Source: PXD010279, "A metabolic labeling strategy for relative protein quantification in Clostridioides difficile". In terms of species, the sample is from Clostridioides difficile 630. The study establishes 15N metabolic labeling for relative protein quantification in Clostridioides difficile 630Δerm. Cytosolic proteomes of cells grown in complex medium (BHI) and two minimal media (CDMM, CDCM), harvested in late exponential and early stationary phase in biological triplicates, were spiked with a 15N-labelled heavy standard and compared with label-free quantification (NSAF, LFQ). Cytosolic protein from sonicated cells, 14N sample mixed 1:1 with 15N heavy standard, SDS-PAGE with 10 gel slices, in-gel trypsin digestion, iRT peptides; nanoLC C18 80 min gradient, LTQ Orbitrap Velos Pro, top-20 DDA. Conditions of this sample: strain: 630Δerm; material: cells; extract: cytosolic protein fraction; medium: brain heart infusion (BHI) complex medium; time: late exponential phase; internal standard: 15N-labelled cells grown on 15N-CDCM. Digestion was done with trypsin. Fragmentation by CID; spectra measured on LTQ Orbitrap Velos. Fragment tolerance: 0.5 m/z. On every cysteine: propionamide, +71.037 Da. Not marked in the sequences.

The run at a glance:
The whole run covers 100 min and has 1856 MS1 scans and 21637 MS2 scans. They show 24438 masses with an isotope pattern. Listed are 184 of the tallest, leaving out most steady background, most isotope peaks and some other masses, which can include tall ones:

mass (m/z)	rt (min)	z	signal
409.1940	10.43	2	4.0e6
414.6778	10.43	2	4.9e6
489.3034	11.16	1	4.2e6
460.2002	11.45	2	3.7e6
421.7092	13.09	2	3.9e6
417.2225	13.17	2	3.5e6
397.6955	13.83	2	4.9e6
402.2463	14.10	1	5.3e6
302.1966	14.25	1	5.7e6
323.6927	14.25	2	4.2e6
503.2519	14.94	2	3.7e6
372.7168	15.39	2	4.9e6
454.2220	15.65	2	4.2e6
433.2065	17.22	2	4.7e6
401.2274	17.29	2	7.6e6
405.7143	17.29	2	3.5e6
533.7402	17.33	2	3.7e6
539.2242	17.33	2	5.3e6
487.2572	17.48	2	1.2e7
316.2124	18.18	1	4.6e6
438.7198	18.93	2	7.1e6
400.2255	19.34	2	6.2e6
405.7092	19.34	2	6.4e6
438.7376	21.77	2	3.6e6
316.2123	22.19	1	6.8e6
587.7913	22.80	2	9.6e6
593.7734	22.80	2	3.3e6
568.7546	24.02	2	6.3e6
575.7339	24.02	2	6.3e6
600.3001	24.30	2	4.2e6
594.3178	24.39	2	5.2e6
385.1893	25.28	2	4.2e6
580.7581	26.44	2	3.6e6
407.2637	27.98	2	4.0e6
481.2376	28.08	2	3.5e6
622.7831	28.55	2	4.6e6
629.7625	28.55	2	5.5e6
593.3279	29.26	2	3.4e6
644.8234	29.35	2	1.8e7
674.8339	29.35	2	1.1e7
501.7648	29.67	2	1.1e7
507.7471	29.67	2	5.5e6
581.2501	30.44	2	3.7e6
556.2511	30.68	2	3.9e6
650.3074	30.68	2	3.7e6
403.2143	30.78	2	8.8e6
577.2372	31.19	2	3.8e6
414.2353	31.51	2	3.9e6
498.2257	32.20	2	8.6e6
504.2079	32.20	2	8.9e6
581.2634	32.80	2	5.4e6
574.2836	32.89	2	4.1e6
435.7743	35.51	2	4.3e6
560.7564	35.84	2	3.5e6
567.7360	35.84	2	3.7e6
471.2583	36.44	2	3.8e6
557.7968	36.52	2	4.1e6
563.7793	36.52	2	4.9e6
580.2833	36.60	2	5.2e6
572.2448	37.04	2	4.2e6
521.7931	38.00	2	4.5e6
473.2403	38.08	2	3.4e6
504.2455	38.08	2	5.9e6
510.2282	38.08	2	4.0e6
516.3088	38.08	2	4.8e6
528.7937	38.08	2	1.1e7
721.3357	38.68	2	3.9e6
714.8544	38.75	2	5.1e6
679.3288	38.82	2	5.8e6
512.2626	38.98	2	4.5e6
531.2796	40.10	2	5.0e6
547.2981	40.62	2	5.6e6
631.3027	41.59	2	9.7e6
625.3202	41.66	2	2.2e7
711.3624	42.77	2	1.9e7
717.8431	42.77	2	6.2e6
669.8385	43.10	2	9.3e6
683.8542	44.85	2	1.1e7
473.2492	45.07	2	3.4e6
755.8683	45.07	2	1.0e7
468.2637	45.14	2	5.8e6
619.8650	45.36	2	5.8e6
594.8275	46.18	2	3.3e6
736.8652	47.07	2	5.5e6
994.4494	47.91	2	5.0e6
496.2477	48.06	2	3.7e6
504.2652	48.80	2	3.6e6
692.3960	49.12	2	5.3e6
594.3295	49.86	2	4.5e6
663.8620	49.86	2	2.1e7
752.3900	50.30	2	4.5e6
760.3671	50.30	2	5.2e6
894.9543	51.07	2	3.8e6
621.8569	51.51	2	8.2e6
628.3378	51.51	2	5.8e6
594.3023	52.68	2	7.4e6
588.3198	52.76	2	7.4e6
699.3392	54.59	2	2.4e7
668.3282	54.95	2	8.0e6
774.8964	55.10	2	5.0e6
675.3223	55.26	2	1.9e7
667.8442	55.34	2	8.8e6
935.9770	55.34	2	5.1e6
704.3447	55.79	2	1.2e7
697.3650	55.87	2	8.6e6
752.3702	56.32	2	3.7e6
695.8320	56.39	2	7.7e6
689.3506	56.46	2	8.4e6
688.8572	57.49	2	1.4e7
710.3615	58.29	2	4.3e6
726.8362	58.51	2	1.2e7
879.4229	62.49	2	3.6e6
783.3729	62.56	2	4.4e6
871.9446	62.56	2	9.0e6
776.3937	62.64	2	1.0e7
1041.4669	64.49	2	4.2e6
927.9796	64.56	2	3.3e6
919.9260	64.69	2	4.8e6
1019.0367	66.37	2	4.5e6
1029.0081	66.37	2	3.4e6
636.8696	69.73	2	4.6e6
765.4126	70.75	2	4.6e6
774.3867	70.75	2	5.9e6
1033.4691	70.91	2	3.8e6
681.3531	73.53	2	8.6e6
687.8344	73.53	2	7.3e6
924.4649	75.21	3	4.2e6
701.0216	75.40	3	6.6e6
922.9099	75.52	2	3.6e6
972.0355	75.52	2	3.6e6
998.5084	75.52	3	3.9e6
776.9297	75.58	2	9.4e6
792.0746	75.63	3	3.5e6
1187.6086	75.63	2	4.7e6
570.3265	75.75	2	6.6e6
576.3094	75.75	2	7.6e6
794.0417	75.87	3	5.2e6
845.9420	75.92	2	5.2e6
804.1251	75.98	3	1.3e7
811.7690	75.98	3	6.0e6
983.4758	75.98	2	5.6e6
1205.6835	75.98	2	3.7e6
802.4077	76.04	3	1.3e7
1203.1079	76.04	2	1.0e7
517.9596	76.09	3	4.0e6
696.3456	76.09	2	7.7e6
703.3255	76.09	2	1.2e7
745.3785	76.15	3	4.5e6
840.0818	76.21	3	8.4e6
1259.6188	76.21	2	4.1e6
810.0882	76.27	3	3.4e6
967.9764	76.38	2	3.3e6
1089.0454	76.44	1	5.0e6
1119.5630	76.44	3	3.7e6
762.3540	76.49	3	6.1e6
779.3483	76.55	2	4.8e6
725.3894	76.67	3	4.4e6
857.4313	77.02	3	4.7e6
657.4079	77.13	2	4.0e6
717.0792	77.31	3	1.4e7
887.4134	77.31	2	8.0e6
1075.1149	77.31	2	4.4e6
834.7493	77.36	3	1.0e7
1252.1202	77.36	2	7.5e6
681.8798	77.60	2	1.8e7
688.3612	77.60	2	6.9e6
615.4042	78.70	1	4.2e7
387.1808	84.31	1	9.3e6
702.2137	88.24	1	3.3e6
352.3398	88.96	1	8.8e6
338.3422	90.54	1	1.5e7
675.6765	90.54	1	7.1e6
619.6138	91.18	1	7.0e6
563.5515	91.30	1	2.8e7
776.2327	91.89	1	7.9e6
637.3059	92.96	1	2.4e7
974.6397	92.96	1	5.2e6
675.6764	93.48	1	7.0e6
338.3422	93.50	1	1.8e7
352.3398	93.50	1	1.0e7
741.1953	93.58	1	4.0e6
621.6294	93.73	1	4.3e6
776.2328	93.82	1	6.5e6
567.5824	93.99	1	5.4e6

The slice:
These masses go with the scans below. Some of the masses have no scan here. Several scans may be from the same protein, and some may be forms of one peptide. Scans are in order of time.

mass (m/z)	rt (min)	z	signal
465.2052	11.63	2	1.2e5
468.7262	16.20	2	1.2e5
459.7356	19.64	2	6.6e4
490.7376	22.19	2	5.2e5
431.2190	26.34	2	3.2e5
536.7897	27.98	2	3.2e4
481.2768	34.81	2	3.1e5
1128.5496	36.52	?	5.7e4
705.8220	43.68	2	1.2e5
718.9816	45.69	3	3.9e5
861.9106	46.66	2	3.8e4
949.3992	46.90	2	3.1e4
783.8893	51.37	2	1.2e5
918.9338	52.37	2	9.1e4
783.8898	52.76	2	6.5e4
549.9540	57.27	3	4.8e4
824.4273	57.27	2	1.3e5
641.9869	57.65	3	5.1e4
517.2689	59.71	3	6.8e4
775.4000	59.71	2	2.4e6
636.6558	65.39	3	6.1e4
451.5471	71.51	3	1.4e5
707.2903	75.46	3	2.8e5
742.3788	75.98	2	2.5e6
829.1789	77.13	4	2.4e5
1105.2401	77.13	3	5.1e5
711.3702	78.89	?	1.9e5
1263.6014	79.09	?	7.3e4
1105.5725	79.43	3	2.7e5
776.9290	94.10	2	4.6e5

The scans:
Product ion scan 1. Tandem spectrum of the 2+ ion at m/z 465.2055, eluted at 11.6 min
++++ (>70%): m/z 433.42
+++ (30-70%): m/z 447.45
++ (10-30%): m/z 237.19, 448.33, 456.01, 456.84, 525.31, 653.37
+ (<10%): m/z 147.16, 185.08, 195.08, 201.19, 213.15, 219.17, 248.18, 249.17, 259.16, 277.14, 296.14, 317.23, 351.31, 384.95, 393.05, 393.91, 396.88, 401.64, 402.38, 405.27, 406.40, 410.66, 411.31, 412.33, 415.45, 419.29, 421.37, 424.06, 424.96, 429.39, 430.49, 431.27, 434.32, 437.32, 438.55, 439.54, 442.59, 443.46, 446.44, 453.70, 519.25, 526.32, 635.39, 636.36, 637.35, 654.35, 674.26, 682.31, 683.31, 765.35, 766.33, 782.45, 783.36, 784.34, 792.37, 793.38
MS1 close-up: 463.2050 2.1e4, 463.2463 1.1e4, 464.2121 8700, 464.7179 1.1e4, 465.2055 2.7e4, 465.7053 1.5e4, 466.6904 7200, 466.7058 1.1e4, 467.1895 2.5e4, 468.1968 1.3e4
Candidate sequences:
#1 M[Oxidation]EQNYTK - 0.99
Assigned peaks: y5 653.37; p-H2O++ 456.01; y4 525.31; y3 411.31; y2 248.18; b5 682.31; b2 277.14; b6 783.36; y5-NH3 636.36; b3 405.27; b2-H2O 259.16; y6 782.45; y1 147.16; y4 13C 526.32; b4 519.25; b5 13C 683.31; b6 13C 784.34; y3 13C 412.33; y5-NH3 13C 637.35

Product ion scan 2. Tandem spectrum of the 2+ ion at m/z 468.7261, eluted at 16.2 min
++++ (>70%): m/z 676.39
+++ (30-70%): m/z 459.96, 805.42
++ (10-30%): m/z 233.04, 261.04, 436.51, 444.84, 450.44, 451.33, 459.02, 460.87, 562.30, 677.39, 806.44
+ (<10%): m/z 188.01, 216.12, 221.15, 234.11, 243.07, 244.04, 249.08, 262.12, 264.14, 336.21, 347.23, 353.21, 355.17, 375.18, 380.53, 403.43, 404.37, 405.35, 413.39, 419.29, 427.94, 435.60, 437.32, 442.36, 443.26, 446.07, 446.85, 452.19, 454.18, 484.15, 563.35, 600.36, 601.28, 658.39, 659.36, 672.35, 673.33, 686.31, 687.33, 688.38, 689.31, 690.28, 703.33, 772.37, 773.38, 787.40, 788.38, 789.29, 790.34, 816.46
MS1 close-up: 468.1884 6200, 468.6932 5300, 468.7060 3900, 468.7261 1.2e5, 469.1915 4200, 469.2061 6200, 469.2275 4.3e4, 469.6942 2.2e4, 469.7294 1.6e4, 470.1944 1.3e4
Candidate sequences:
#1 MENTNLSK - 0.99
Assigned peaks: y6 676.39; p-H2O++ 459.96; y7 805.42; b2 261.04; y6 13C 677.39; a2 233.04; y5 562.30; y7 13C 806.44; y2 234.11; y6-NH3 659.36; b3 375.18; y6-H2O 658.39; b6 703.33; y7-H2O 787.40; b6-NH3 686.31; b7-NH3 773.38; b7 790.34; y5 13C 563.35; b6-NH3 13C 687.33

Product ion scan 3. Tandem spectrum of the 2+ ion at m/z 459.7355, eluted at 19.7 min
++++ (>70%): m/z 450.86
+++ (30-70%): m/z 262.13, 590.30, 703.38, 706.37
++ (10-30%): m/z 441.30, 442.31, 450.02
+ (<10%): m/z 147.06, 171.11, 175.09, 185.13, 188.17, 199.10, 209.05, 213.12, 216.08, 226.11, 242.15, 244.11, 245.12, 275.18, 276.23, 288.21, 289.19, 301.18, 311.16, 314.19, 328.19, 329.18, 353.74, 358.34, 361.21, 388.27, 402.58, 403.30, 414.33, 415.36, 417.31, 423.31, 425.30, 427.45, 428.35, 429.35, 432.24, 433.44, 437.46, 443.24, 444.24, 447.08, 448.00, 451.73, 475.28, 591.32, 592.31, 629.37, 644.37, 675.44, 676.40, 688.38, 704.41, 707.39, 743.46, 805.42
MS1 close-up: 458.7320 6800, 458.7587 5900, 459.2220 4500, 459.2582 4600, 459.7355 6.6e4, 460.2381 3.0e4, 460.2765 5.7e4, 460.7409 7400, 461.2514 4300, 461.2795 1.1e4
Candidate sequences:
#1 NTIDSVNR - 0.99
Assigned peaks: p-H2O++ 450.86; y6 703.38; y5 590.30; b2 216.08; y5 13C 591.32; b3 329.18; b3-H2O 311.16; y4 475.28; b2-NH3 199.10; a2 188.17; y6 13C 704.41; y1 175.09; y3 388.27

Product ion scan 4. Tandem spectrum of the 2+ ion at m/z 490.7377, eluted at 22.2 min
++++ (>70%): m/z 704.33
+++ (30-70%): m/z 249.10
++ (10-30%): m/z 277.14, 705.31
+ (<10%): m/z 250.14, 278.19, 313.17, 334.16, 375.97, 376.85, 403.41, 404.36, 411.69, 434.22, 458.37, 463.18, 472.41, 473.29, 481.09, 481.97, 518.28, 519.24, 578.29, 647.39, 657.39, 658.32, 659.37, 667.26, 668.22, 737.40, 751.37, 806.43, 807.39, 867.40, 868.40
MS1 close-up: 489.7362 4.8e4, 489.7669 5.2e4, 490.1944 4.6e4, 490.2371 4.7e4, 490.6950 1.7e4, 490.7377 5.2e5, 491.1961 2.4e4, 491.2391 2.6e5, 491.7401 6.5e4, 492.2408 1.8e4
Candidate sequences:
#1 LYGEDANAK - 0.99
Assigned peaks: y7 704.33; a2 249.10; b2 277.14; y7 13C 705.31; p-H2O++ 481.97; y8 867.40; y8++ 434.22; y5 518.28; y6 647.39; b4 463.18; a8 806.43; y8 13C 868.40; b5 578.29; y5 13C 519.24

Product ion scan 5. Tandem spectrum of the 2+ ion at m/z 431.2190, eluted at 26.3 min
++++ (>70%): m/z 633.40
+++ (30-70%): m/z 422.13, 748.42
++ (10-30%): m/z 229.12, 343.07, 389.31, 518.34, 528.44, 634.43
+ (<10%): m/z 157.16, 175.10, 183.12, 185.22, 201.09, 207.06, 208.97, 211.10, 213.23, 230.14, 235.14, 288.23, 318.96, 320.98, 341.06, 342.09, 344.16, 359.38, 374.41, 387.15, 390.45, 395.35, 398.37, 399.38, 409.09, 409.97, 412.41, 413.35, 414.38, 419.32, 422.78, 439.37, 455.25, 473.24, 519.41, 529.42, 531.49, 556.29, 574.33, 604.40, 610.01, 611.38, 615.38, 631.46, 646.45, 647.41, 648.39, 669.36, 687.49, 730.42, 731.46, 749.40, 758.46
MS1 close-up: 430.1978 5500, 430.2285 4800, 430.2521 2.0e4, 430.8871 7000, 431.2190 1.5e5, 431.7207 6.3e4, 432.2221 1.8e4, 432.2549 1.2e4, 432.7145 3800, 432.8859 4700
Candidate sequences:
#1 IDDETLR - 0.99
Assigned peaks: y5 633.40; y6 748.42; p-H2O++ 422.13; b2 229.12; y3 389.31; y4 518.34; y5 13C 634.43; a2 201.09; b3 344.16; y6 13C 749.40; b4 473.24; y6-H2O 730.42; y2 288.23; y1 175.10; y4 13C 519.41; y6-H2O 13C 731.46; y3 13C 390.45

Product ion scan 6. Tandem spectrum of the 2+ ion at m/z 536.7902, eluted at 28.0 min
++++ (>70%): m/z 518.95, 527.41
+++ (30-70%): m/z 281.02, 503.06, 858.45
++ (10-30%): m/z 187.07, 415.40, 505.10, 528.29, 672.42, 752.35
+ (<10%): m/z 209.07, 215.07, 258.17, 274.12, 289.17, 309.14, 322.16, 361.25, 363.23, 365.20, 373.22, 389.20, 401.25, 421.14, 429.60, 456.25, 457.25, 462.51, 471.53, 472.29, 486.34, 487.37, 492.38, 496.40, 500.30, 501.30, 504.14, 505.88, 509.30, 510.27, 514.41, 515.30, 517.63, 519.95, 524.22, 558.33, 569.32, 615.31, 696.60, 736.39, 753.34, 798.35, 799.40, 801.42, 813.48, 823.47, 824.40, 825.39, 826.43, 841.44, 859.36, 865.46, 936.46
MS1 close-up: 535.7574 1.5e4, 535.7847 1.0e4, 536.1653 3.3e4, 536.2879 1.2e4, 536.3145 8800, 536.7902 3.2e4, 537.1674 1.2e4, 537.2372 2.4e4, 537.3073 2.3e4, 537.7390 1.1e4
Candidate sequences:
#1 TLGENANVVR - 0.99
Assigned peaks: p-H2O++ 527.41; y8 858.45; y6 672.42; a2 187.07; b2 215.07; y4 487.37; y8 13C 859.36; y7 801.42; y2 274.12; b5 515.30; y8-NH3 841.44; b6-NH3 569.32; b4 401.25

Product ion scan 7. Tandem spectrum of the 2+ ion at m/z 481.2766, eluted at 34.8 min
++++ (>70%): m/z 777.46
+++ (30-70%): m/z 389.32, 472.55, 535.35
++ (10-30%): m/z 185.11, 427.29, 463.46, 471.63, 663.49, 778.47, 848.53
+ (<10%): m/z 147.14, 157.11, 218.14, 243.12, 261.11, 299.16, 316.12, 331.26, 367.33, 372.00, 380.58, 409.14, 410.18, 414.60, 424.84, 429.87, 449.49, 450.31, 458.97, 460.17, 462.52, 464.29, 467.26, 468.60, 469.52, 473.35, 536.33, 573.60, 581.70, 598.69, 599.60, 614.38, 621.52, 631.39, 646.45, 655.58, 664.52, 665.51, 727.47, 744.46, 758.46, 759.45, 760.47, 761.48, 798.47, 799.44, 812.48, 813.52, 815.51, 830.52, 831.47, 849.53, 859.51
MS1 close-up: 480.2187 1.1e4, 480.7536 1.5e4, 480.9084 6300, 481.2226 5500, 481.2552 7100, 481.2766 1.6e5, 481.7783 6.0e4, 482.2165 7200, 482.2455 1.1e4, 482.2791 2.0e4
Candidate sequences:
#1 LANQGFLAK - 0.99
Assigned peaks: y7 777.46; p-H2O++ 472.55; y7++ 389.32; y5 535.35; y6 663.49; y7 13C 778.47; y8 848.53; b2 185.11; b4 427.29; y6 13C 664.52; y3 331.26; a2 157.11; b8-NH3 798.47; y7-NH3 760.47; y2 218.14; b7-NH3 727.47; y8-NH3 831.47; b8 815.51; y8-H2O 830.52; b3 299.16; y7-H2O 759.45; b7 744.46; b6-NH3 614.38; y8 13C 849.53; y5 13C 536.33; b6 631.39; b4-NH3 410.18; y1 147.14; b5-NH3 467.26; y7-NH3 13C 761.48; b8-NH3 13C 799.44; b4-H2O 409.14

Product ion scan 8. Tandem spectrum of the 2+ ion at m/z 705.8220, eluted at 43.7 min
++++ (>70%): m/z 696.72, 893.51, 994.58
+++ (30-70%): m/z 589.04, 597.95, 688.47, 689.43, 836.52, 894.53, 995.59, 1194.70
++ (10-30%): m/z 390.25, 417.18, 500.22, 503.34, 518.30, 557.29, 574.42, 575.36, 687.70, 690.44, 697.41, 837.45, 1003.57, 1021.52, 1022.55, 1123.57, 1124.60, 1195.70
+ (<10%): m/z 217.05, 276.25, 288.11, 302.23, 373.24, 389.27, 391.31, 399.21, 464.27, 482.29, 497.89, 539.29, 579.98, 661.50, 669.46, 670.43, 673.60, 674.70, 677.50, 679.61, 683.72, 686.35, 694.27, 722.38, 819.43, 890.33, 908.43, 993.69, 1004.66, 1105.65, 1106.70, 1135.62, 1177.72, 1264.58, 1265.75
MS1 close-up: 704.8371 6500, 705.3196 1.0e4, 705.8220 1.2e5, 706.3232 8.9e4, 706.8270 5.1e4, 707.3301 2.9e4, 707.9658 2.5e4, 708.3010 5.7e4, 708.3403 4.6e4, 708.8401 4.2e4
Candidate sequences:
#1 SEAETGFDALNEK - 0.99
Assigned peaks: y8 893.51; y9 994.58; p-H2O++ 696.72; y6 689.43; y11-H2O++ 589.04; y7 836.52; y8 13C 894.53; y9 13C 995.59; y11++ 597.95; y11 1194.70; y10 1123.57; y3 390.25; b10 1021.52; b8 837.45; y5 574.42; b5 518.30; b4 417.18; y11 13C 1195.70; y4 503.34; b10-H2O 1003.57; y6 13C 690.44; b6 575.36; b5-H2O 500.22; b6-H2O 557.29; y10 13C 1124.60; b10 13C 1022.55; b7 722.38; b3 288.11; b9 908.43; b2 217.05; b11 1135.62; b12 1264.58; b12 13C 1265.75; y10-H2O 1105.65; b10-H2O 13C 1004.66; b4-H2O 399.21; y3-NH3 373.24; y2 276.25; y10-H2O 13C 1106.70; a4 389.27; y3 13C 391.31; y9++ 497.89

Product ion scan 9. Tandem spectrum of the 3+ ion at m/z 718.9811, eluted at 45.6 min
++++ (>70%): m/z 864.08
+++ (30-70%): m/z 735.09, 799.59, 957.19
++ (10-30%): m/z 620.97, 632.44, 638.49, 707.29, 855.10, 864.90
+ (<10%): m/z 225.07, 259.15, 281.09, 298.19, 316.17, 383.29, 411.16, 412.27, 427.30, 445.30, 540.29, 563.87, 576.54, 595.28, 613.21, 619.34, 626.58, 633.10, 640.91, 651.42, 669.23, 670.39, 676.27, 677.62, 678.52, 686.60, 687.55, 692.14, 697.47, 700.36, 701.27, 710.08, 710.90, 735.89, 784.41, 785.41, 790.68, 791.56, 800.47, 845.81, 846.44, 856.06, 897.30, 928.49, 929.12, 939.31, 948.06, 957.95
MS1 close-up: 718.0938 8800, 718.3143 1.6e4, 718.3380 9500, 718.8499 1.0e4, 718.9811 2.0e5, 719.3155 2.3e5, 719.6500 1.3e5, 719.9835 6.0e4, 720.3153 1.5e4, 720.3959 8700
Candidate sequences:
#1 ELGEEEDINSEADEYREK - 0.99
Assigned peaks: y14++ 864.08; y13++ 799.59; y16++ 957.19; y12++ 735.09; y16-H2O+++ 632.44; y5-NH3 or b13-H2O++ 707.29; y16+++ 638.49; y10++ 620.97; y14-H2O++ 855.10; y11++ 677.62; b4-H2O 411.16; y15++ 928.49; b5-H2O 540.29; y9++ 563.87; y16-H2O++ 948.06; b6-H2O 669.23; b7-H2O 784.41; y14+++ 576.54; b6-H2O 13C 670.39; b4-H2O 13C 412.27; b7-H2O 13C 785.41

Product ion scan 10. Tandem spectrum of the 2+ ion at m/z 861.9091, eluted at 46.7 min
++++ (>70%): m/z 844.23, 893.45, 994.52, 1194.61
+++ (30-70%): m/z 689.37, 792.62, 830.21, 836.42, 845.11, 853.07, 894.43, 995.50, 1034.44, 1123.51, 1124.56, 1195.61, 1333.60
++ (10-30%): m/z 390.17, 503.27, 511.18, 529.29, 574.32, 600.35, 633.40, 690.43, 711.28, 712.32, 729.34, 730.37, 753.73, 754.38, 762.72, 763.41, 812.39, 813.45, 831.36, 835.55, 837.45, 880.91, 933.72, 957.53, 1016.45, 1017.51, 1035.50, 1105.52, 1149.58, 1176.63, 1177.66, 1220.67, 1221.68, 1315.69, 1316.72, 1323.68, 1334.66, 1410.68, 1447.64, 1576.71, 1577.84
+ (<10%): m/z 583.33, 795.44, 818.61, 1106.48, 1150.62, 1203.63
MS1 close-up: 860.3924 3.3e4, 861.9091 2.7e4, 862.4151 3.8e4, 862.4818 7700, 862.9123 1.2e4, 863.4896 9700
Compared with scan 8, the neutral mass is about 312.17 Da heavier. The peaks in common include scan 8's y4, y5, y6, y7, y8, y9, y10 and y11. Shifted by that mass: that scan's b2 to 529.29 (b5 here), b3 to 600.35 (b6 here), b4 to 729.34 (b7 here), b7 to 1034.44 (b10 here), b8 to 1149.58 (b11 here).
Candidate sequences:
#1 VVNSEAETGFDALNEK - 0.99
Assigned peaks: y8 893.45; y9 994.52; y11 1194.61; y10 1123.51; y11 13C 1195.61; b13 1333.60; y6 689.37; y8 13C 894.43; y9 13C 995.50; y10 13C 1124.56; y7 836.42; p-H2O++ 853.07; b10 1034.44; b13 13C 1334.66; b8-H2O or y15++ 812.39; y3 390.17; b7 729.34; y5 574.32; b7-NH3 712.32; b5 529.29; y4 503.27; b12 1220.67; b6 600.35; b11 1149.58; b14 1447.64; y10-H2O 1105.52; b15 1576.71; y6 13C 690.43; y13 1410.68; y12 1323.68; b10 13C 1035.50; y7 13C 837.45; b5-H2O 511.18; b10-NH3 1017.51; b10-H2O 1016.45; b13-H2O 1315.69; b7 13C 730.37; b12 13C 1221.68; b15 13C 1577.84; b7-H2O 711.28; b6-NH3 583.33; b11 13C 1150.62

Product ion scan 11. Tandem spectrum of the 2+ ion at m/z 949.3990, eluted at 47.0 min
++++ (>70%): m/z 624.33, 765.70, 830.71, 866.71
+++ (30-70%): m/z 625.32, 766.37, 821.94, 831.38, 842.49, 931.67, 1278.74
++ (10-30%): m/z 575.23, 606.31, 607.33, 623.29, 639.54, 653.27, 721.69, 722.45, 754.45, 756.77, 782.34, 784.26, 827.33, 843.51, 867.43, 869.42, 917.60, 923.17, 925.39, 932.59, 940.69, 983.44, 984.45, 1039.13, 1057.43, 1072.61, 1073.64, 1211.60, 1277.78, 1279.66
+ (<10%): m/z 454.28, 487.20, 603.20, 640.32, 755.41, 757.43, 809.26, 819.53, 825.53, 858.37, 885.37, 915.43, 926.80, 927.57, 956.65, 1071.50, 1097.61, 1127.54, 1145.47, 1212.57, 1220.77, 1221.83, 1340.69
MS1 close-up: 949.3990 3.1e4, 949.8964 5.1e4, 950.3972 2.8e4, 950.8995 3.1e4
Candidate sequences:
#1 ELGEEEDINSEADEYR - 0.90
Assigned peaks: y8 983.44; y10 1211.60; y8 13C 984.45; y7 869.42; p-H2O++ 940.69; y6 782.34; y5 653.27; y10++ 606.31; b7-H2O 784.26; y11 1340.69; y10 13C 1212.57; b8 915.43

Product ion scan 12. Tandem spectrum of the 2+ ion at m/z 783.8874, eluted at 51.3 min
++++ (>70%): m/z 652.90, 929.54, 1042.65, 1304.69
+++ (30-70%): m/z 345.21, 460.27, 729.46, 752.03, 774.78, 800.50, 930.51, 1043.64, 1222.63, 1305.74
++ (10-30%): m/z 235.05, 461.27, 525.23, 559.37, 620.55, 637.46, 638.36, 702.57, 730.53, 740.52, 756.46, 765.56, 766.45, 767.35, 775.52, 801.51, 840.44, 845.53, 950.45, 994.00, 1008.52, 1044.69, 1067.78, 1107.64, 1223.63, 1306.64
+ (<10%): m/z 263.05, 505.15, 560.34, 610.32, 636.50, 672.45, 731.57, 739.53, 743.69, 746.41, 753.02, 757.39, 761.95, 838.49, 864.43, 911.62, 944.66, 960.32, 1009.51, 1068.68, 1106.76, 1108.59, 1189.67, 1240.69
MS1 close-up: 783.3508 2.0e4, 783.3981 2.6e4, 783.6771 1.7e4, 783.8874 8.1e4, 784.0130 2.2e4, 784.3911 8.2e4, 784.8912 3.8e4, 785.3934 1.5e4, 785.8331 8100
Candidate sequences:
#1 YVN[Deamidated]M[Oxidation]IEAGIVDPTK - 0.99
Assigned peaks: y12++ 652.90; y10 1042.65; y9 929.54; y12 1304.69; y12 13C 1305.74; y8 800.50; y10 13C 1043.64; y7 729.46; y3 345.21; y9 13C 930.51; b11 1222.63; p-H2O++ 774.78; y4 460.27; y5 559.37; y13++ 702.57; b4 525.23; b11 13C 1223.63; y7 13C 730.53; b10 1107.64; y8 13C 801.51; b5 638.36; b9 1008.52; b6 767.35; y4 13C 461.27; b10 13C 1108.59; y5 13C 560.34; b2 263.05; y6 672.45; b9 13C 1009.51; b7 838.49; y11 1189.67; y9-H2O 911.62; a5 610.32

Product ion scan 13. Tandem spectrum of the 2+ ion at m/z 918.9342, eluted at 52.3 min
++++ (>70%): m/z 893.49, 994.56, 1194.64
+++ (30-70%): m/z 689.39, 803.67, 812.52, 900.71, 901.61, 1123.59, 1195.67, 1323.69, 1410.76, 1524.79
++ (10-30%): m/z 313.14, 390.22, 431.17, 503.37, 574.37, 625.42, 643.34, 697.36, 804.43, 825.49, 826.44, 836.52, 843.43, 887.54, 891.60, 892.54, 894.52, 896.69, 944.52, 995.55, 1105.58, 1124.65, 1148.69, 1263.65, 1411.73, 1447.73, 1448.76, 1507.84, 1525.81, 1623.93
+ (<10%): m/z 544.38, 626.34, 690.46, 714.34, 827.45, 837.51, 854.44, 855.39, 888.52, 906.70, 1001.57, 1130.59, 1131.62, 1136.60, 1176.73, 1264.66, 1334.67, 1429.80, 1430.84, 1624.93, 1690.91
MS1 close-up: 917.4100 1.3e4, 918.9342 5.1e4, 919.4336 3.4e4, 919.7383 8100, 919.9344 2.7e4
Compared with scan 10, this peptide measures about 114.05 Da heavier. Shared peaks include scan 10's y6, y7, y8, y9, y10, y11, y12 and y13. Moved by the same mass: scan 10's b5 to 643.34 (b6 here), b6 to 714.34 (b7 here), b7 to 843.43 (b8 here), b10 to 1148.69 (b11 here), b11 to 1263.65 (b12 here).
Candidate sequences:
#1 NVVNSEAETGFDALNEK - 0.99
Assigned peaks: y9 994.56; y8 893.49; y11 1194.64; y10 1123.59; y14 1524.79; y15++ 812.52; y15-H2O++ 803.67; y6 689.39; y13 1410.76; y11 13C 1195.67; y12 1323.69; b14 1447.73; y9 13C 995.55; y3 390.22; y8 13C 894.52; y7 836.52; b8-NH3 826.44; b8 843.43; y14 13C 1525.81; y5 574.37; b11 1148.69; y10 13C 1124.65; y13 13C 1411.73; b7-NH3 697.36; y15 1623.93; b9 944.52; b12 1263.65; y4 503.37; b14 13C 1448.76; y10-H2O 1105.58; b6-H2O 625.42; b3 313.14; b6 643.34; b8-H2O 825.49; b13 1334.67; y6 13C 690.46; b7 714.34; b10 1001.57; b16 1690.91; b12 13C 1264.66; b8-NH3 13C 827.45; b11-NH3 1131.62; y7 13C 837.51; y15 13C 1624.93; b11-H2O 1130.59; b14-H2O 1429.80; y11-H2O 1176.73

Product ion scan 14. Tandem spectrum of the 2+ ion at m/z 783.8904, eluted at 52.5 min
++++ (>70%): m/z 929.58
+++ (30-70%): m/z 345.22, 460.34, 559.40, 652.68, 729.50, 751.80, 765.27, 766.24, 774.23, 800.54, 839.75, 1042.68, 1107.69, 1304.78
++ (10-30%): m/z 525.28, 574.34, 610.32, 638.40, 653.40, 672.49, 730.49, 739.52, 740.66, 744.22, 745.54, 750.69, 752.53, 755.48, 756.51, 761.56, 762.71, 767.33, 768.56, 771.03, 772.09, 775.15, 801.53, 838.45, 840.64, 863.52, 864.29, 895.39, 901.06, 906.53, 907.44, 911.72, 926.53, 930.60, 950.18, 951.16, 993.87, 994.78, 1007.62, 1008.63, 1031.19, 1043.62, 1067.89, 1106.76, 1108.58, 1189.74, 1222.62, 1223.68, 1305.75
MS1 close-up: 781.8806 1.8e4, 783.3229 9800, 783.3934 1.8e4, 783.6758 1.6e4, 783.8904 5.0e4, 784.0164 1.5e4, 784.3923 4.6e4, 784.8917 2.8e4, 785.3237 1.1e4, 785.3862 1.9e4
The same precursor as scan 12. Recurring here: that scan's y5, y6, y7, y8, y9, y10, y11 and y12.
Candidate sequences:
#1 YVN[Deamidated]M[Oxidation]IEAGIVDPTK - 0.99
Assigned peaks: y9 929.58; y7 729.50; y12 1304.78; y8 800.54; y10 1042.68; y4 460.34; y5 559.40; y3 345.22; b10 1107.69; b9 1008.63; b11 1222.62; y9 13C 930.60; b5 638.40; y12 13C 1305.75; y10 13C 1043.62; b7 838.45; a6 739.52; a5 610.32; y7 13C 730.49; y6 672.49; b8 895.39; y8 13C 801.53; b11 13C 1223.68; y11 1189.74; b10 13C 1108.58; b4 525.28

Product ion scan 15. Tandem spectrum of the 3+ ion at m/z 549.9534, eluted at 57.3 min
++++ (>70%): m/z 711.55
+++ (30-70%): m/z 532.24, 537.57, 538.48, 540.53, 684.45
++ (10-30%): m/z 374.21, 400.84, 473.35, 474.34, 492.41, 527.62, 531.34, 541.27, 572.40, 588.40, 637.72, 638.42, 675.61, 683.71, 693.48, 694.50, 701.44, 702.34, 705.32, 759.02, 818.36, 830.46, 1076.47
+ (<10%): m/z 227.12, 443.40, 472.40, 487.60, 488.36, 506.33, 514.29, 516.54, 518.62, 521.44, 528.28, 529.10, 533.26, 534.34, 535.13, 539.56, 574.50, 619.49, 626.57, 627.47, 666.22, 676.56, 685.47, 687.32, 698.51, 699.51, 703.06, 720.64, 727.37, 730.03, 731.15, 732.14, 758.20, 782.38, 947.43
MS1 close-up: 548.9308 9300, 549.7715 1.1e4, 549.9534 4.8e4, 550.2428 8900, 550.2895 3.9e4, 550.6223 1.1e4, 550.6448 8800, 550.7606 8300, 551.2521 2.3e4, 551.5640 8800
Candidate sequences:
#1 YVEDPTLEEVVINK - 0.99
Assigned peaks: y6-NH3 or y12-H2O++ 684.45; b9++ 538.48; b10++ 588.40; y4 473.35; b11++ 637.72; y6 701.44; y5 572.40; b12++ 694.50; b7 818.36; b7-H2O++ 400.84; y3 374.21; y12++ 693.48; b6 705.32; b9 1076.47; y7 830.46; y6 13C 702.34; y8++ 472.40; b8 947.43; b6-H2O 687.32

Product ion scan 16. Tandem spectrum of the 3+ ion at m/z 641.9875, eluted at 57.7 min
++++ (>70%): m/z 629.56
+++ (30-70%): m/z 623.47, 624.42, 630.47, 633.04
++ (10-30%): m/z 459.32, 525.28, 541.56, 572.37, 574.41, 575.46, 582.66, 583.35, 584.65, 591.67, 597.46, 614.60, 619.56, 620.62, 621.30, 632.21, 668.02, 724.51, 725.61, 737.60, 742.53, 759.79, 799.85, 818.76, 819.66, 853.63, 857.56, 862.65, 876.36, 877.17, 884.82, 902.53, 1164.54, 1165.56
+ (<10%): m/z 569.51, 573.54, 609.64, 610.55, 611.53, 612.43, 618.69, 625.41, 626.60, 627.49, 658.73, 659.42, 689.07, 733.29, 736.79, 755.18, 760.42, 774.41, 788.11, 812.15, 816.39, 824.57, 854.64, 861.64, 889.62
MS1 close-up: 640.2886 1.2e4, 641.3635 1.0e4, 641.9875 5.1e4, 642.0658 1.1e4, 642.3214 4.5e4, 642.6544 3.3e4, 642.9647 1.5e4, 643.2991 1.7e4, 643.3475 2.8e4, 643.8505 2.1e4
Candidate sequences:
#1 EATNNM[Oxidation]DKFDLGIALQK - 0.99
Assigned peaks: y6 629.56; y6 13C 630.47; y11++ 624.42; y15++ 862.65; y7 742.53; y4 459.32; y5 572.37; y7-H2O or b13-H2O++ 724.51; y8 857.56; b10++ 591.67; y13++ 755.18; y14++ 812.15; b7-H2O 774.41; b13++ 733.29; b15-H2O++ 816.39

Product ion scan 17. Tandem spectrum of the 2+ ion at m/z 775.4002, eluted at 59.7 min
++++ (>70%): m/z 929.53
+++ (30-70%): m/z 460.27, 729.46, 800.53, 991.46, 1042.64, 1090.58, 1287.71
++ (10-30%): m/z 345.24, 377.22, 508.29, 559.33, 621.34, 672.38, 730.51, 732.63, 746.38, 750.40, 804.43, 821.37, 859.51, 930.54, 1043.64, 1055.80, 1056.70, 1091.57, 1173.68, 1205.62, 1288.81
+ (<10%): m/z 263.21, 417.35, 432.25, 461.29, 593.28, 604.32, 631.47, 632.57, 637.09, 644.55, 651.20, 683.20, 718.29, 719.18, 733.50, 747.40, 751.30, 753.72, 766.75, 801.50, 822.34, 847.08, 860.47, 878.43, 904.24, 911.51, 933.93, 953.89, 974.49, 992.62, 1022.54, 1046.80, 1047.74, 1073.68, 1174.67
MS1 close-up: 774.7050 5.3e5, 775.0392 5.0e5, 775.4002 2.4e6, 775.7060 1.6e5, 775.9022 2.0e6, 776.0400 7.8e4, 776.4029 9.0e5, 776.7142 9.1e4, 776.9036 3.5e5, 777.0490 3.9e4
Against scan 12, the neutral mass is about 16.97 Da lighter. Recurring here: scan 12's y3, y4, y5, y6, y7, y8, y9 and y10. Shifted by that mass: scan 12's b4 to 508.29, b5 to 621.34, b6 to 750.40, b7 to 821.37, b9 to 991.46.
Candidate sequences:
#1 YVNMIEAGIVDPTK - 0.99
Assigned peaks: y9 929.53; y7 729.46; b10 1090.58; y10 1042.64; b9 991.46; y8 800.53; y4 460.27; y12 1287.71; y5 559.33; y9 13C 930.54; b5 621.34; b11 1205.62; b7 821.37; y3 345.24; y10 13C 1043.64; y6 672.38; b6 750.40; b10 13C 1091.57; y11 1173.68; y7 13C 730.51; b3 377.22; b4 508.29; b7-NH3 804.43; y12 13C 1288.81; b8 878.43; b5-NH3 604.32; y8 13C 801.50; a5 593.28; b9 13C 992.62; y12++ 644.55; b9-NH3 974.49; b10-NH3 1073.68; y11 13C 1174.67; b7 13C 822.34; y4 13C 461.29; b6 13C 751.30; y9-H2O 911.51; b2 263.21

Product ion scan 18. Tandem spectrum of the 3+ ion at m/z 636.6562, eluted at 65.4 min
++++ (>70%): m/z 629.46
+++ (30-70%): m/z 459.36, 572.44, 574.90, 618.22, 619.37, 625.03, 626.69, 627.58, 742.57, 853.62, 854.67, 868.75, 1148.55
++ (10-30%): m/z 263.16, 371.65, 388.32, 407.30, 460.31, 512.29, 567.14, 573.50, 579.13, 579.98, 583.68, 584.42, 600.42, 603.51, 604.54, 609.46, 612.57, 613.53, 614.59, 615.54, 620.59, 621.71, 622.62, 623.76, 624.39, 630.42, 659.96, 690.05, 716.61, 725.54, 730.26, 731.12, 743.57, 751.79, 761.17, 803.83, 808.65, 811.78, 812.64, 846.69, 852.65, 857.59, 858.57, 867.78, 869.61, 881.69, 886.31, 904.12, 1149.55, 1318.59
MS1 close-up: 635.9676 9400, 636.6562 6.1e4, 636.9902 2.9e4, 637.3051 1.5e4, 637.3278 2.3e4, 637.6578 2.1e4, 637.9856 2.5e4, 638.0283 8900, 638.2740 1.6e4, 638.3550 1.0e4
Relative to scan 16, the neutral mass is about 15.99 Da lighter. Shared peaks include scan 16's y4, y5, y6, y7, y8 and y11++. Moved by the same mass, divided by the ion's charge: that scan's b10++ to 583.68, y14++ to 803.83, y15++ to 854.67.
Candidate sequences:
#1 EATNNMDKFDLGIALQK - 0.99
Assigned peaks: y6 629.46; y4 459.36; y15++ 854.67; y7 742.57; y5 572.44; b10-H2O++ 574.90; y11++ 624.39; b12-H2O++ 659.96; b13-H2O++ 716.61; b10++ 583.68; y12++ 690.05; b14++ 761.17; y8 857.59; y10++ 567.14; y5 13C 573.50; y7 13C 743.57; b13++ or y7-NH3 725.54; y14++ 803.83; b15-H2O++ 808.65; b5-H2O 512.29; y3 388.32; y8 13C 858.57; y6 13C 630.42; b12-H2O 1318.59; y4 13C 460.31

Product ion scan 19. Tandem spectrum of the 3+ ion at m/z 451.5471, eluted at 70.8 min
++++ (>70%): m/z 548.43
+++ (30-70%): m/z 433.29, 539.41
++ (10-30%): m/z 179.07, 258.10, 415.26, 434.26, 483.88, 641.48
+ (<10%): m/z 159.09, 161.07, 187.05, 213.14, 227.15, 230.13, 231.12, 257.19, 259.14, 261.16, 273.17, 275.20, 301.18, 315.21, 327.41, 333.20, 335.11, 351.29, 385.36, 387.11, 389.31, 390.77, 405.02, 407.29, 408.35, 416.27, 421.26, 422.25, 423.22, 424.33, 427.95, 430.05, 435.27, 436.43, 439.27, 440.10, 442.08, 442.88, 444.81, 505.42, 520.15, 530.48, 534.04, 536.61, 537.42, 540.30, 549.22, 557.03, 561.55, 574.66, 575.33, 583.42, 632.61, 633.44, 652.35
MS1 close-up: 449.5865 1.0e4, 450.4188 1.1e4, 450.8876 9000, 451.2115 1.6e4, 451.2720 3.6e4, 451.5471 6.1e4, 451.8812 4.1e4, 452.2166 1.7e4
Candidate sequences:
#1 AWEWKDEFGGK - 0.99
Assigned peaks: y9++ 548.43; y9-H2O++ 539.41; y8++ 483.88; b2 258.10; y10++ 641.48; b9++ 575.33; a2 230.13; y2-NH3 187.05; y3 261.16; y4 408.35; b3 387.11; y6 652.35; W immonium 159.09

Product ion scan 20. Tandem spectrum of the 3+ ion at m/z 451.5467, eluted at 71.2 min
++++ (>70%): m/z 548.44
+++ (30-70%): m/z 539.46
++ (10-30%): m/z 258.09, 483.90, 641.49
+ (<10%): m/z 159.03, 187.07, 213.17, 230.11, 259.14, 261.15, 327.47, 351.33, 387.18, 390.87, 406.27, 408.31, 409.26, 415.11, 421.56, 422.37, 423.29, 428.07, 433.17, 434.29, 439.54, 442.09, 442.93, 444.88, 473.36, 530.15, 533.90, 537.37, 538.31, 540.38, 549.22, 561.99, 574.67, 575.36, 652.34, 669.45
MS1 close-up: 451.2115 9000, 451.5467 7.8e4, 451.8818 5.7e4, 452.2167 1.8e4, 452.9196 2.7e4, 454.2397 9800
Same precursor as scan 19 and at about the same time. The peaks in common include scan 19's b2, b3, b9++, y4, y6, y8++, y9++ and y10++.
Candidate sequences:
#1 AWEWKDEFGGK - 0.99
Assigned peaks: y9++ 548.44; y9-H2O++ 539.46; y8++ 483.90; b2 258.09; y10++ 641.49; y2-NH3 187.07; a2 230.11; b9++ 575.36; y4 408.31; b3 387.18; y6 652.34; y7++ 390.87; y4 13C 409.26

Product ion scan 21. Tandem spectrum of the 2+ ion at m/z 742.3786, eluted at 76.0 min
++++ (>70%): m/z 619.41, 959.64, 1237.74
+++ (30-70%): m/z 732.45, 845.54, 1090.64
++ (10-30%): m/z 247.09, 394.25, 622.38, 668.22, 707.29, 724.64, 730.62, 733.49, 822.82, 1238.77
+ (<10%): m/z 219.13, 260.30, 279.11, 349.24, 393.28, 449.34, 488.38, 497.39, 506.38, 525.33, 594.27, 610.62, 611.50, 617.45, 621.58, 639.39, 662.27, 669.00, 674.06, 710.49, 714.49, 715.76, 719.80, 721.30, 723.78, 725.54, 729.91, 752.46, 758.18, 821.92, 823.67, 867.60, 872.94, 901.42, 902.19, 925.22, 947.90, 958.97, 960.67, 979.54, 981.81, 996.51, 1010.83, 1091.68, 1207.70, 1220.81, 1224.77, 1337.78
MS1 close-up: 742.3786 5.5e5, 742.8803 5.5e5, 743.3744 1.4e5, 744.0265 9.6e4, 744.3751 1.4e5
Candidate sequences:
#1 FVFMNIDEDIIK - 0.99
Assigned peaks: y10 1237.74; y8 959.64; y10++ 619.41; y6 732.45; y9 1090.64; y7 845.54; b3 394.25; b5-NH3 622.38; b2 247.09; y10 13C 1238.77; b11 1337.78; b5 639.39; y5 617.45; y8 13C 960.67; y4 488.38; b10 1224.77; b8 996.51; b4 525.33; b6 752.46; a4 497.39; b7 867.60; y9 13C 1091.68; y6-H2O 714.49; b8-NH3 979.54; y2 260.30; b10-NH3 1207.70

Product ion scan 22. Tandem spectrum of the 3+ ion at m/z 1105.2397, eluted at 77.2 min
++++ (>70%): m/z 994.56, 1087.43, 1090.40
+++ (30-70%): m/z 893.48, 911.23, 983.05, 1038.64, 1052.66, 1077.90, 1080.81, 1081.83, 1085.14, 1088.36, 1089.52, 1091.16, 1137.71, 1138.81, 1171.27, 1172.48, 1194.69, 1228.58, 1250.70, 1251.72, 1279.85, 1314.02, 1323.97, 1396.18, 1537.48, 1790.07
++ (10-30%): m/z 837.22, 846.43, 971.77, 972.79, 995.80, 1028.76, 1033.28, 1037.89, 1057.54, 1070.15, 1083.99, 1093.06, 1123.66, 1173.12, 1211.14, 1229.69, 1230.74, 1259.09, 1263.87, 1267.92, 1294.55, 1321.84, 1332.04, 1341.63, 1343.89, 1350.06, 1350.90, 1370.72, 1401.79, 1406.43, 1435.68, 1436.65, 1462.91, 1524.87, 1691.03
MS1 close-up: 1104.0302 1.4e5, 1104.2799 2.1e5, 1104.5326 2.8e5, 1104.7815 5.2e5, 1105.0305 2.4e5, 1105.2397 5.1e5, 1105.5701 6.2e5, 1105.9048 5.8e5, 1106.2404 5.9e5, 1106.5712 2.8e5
Against scan 13, the neutral mass is about 1476.84 Da heavier. The peaks in common include that scan's y8, y9, y10, y11 and y14. Shifted by that mass: that scan's b3 to 1790.07 (b18 here).
Candidate sequences:
#1 QIAINAGLEGAVIVQNVVNSEAETGFDALNEK - 0.90
Assigned peaks: y9 994.56; y20++ 1089.52; y8 893.48; b12 1137.71; y18++ 983.05; b13 1250.70; y11 1194.69; b13 13C 1251.72; y25++ 1323.97; b11 1038.64; b18 1790.07; y14 1524.87; b29++ 1462.91; b27++ 1370.72; b28++ 1406.43; b17++ 846.43; b17 1691.03; y10 1123.66; a14 1321.84; b24++ 1211.14; b17-H2O++ 837.22

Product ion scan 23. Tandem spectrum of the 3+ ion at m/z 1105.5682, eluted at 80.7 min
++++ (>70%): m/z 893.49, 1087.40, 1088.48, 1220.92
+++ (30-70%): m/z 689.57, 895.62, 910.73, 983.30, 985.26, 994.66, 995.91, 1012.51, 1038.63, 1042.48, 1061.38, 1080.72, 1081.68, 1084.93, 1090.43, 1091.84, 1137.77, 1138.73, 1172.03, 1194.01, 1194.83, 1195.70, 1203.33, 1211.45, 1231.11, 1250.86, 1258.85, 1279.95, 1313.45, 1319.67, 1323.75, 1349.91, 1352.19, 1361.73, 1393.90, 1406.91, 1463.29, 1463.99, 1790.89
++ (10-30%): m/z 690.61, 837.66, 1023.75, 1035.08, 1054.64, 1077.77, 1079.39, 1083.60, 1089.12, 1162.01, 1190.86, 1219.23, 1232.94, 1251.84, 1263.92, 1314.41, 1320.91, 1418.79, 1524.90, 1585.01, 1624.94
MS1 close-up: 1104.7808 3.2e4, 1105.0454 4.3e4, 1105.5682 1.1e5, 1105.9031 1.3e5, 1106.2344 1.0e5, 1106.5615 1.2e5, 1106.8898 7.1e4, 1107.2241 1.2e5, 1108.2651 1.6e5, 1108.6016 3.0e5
Candidate sequences:
#1 QIAINAGLEGAVIVQNVVNSEAETGFDALNEK via the M+1 peak - 0.75
#2 QIAINAGLEGAVIVQN[Deamidated]VVNSEAETGFDALNEK - 0.10
#3 something else - 0.15
The extra dalton could be deamidation or an isotope peak.
Assigned peaks (first sequence): y8 893.49; b22-H2O++ 1087.40; y21++ 1138.73; b12 1137.77; b13 1250.86; y9 994.66; y11 1194.83; b26++ 1313.45; b18++ 895.62; y26++ 1352.19; y12 1323.75; b24++ 1211.45; y6 689.57; y18++ 983.30; b14 1349.91; b11 1038.63; b9 910.73; y20++ 1089.12; b13 13C 1251.84; y14 1524.90; b13-H2O 1232.94; y19-H2O++ 1023.75

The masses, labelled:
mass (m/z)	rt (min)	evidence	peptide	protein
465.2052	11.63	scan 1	M[Oxidation]EQNYTK	lon
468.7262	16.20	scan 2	MENTNLSK	valS
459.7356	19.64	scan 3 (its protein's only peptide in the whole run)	NTIDSVNR	CRISPR-associated ATP-dependent helicase (Q182D7) (rests on one peptide)
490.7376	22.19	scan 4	LYGEDANAK	valS
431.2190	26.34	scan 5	IDDETLR	lon
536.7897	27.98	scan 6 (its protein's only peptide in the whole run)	TLGENANVVR	addA (rests on one peptide)
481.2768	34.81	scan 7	LANQGFLAK	valS
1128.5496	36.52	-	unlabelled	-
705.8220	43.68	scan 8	SEAETGFDALNEK	groEL
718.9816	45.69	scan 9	ELGEEEDINSEADEYREK	lon
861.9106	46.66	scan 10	VVNSEAETGFDALNEK	groEL
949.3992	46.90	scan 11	ELGEEEDINSEADEYR	lon
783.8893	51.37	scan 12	YVN[Deamidated]M[Oxidation]IEAGIVDPTK	groEL
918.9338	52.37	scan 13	NVVNSEAETGFDALNEK	groEL
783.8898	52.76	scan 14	YVN[Deamidated]M[Oxidation]IEAGIVDPTK	groEL
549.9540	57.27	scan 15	YVEDPTLEEVVINK	lon
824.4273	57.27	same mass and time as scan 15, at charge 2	YVEDPTLEEVVINK	lon
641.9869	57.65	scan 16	EATNNM[Oxidation]DKFDLGIALQK	valS
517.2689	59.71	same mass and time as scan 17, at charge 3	YVNMIEAGIVDPTK	groEL
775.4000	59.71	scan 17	YVNMIEAGIVDPTK	groEL
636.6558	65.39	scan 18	EATNNMDKFDLGIALQK	valS
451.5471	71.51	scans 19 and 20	AWEWKDEFGGK	valS
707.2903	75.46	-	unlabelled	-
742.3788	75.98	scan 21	FVFMNIDEDIIK	valS
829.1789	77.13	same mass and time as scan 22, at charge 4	QIAINAGLEGAVIVQNVVNSEAETGFDALNEK	groEL
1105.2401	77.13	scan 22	QIAINAGLEGAVIVQNVVNSEAETGFDALNEK	groEL
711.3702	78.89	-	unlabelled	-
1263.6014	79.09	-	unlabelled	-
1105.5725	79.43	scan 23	QIAINAGLEGAVIVQNVVNSEAETGFDALNEK via the M+1 peak (uncertain)	groEL
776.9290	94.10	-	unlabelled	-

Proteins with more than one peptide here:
- Scans 1, 5, 9, 11 and 15: 5 peptides of Lon protease (lon, Q180E4). These scans cover residues 1-7, 246-263, 530-536 and 566-579 of its 787 residues.
- Scans 2, 4, 7, 16, 18, 19, 20 and 21: 6 peptides of Valine--tRNA ligase (valS, Q180A1). These scans cover residues 1-8, 119-129, 587-598, 626-642, 663-671 and 845-853 of its 888 residues.
- Scans 8, 10, 12, 13, 14, 17, 22 and 23: 5 peptides of Chaperonin GroEL (groEL, Q18CT5). These scans cover residues 452-497 of its 542 residues.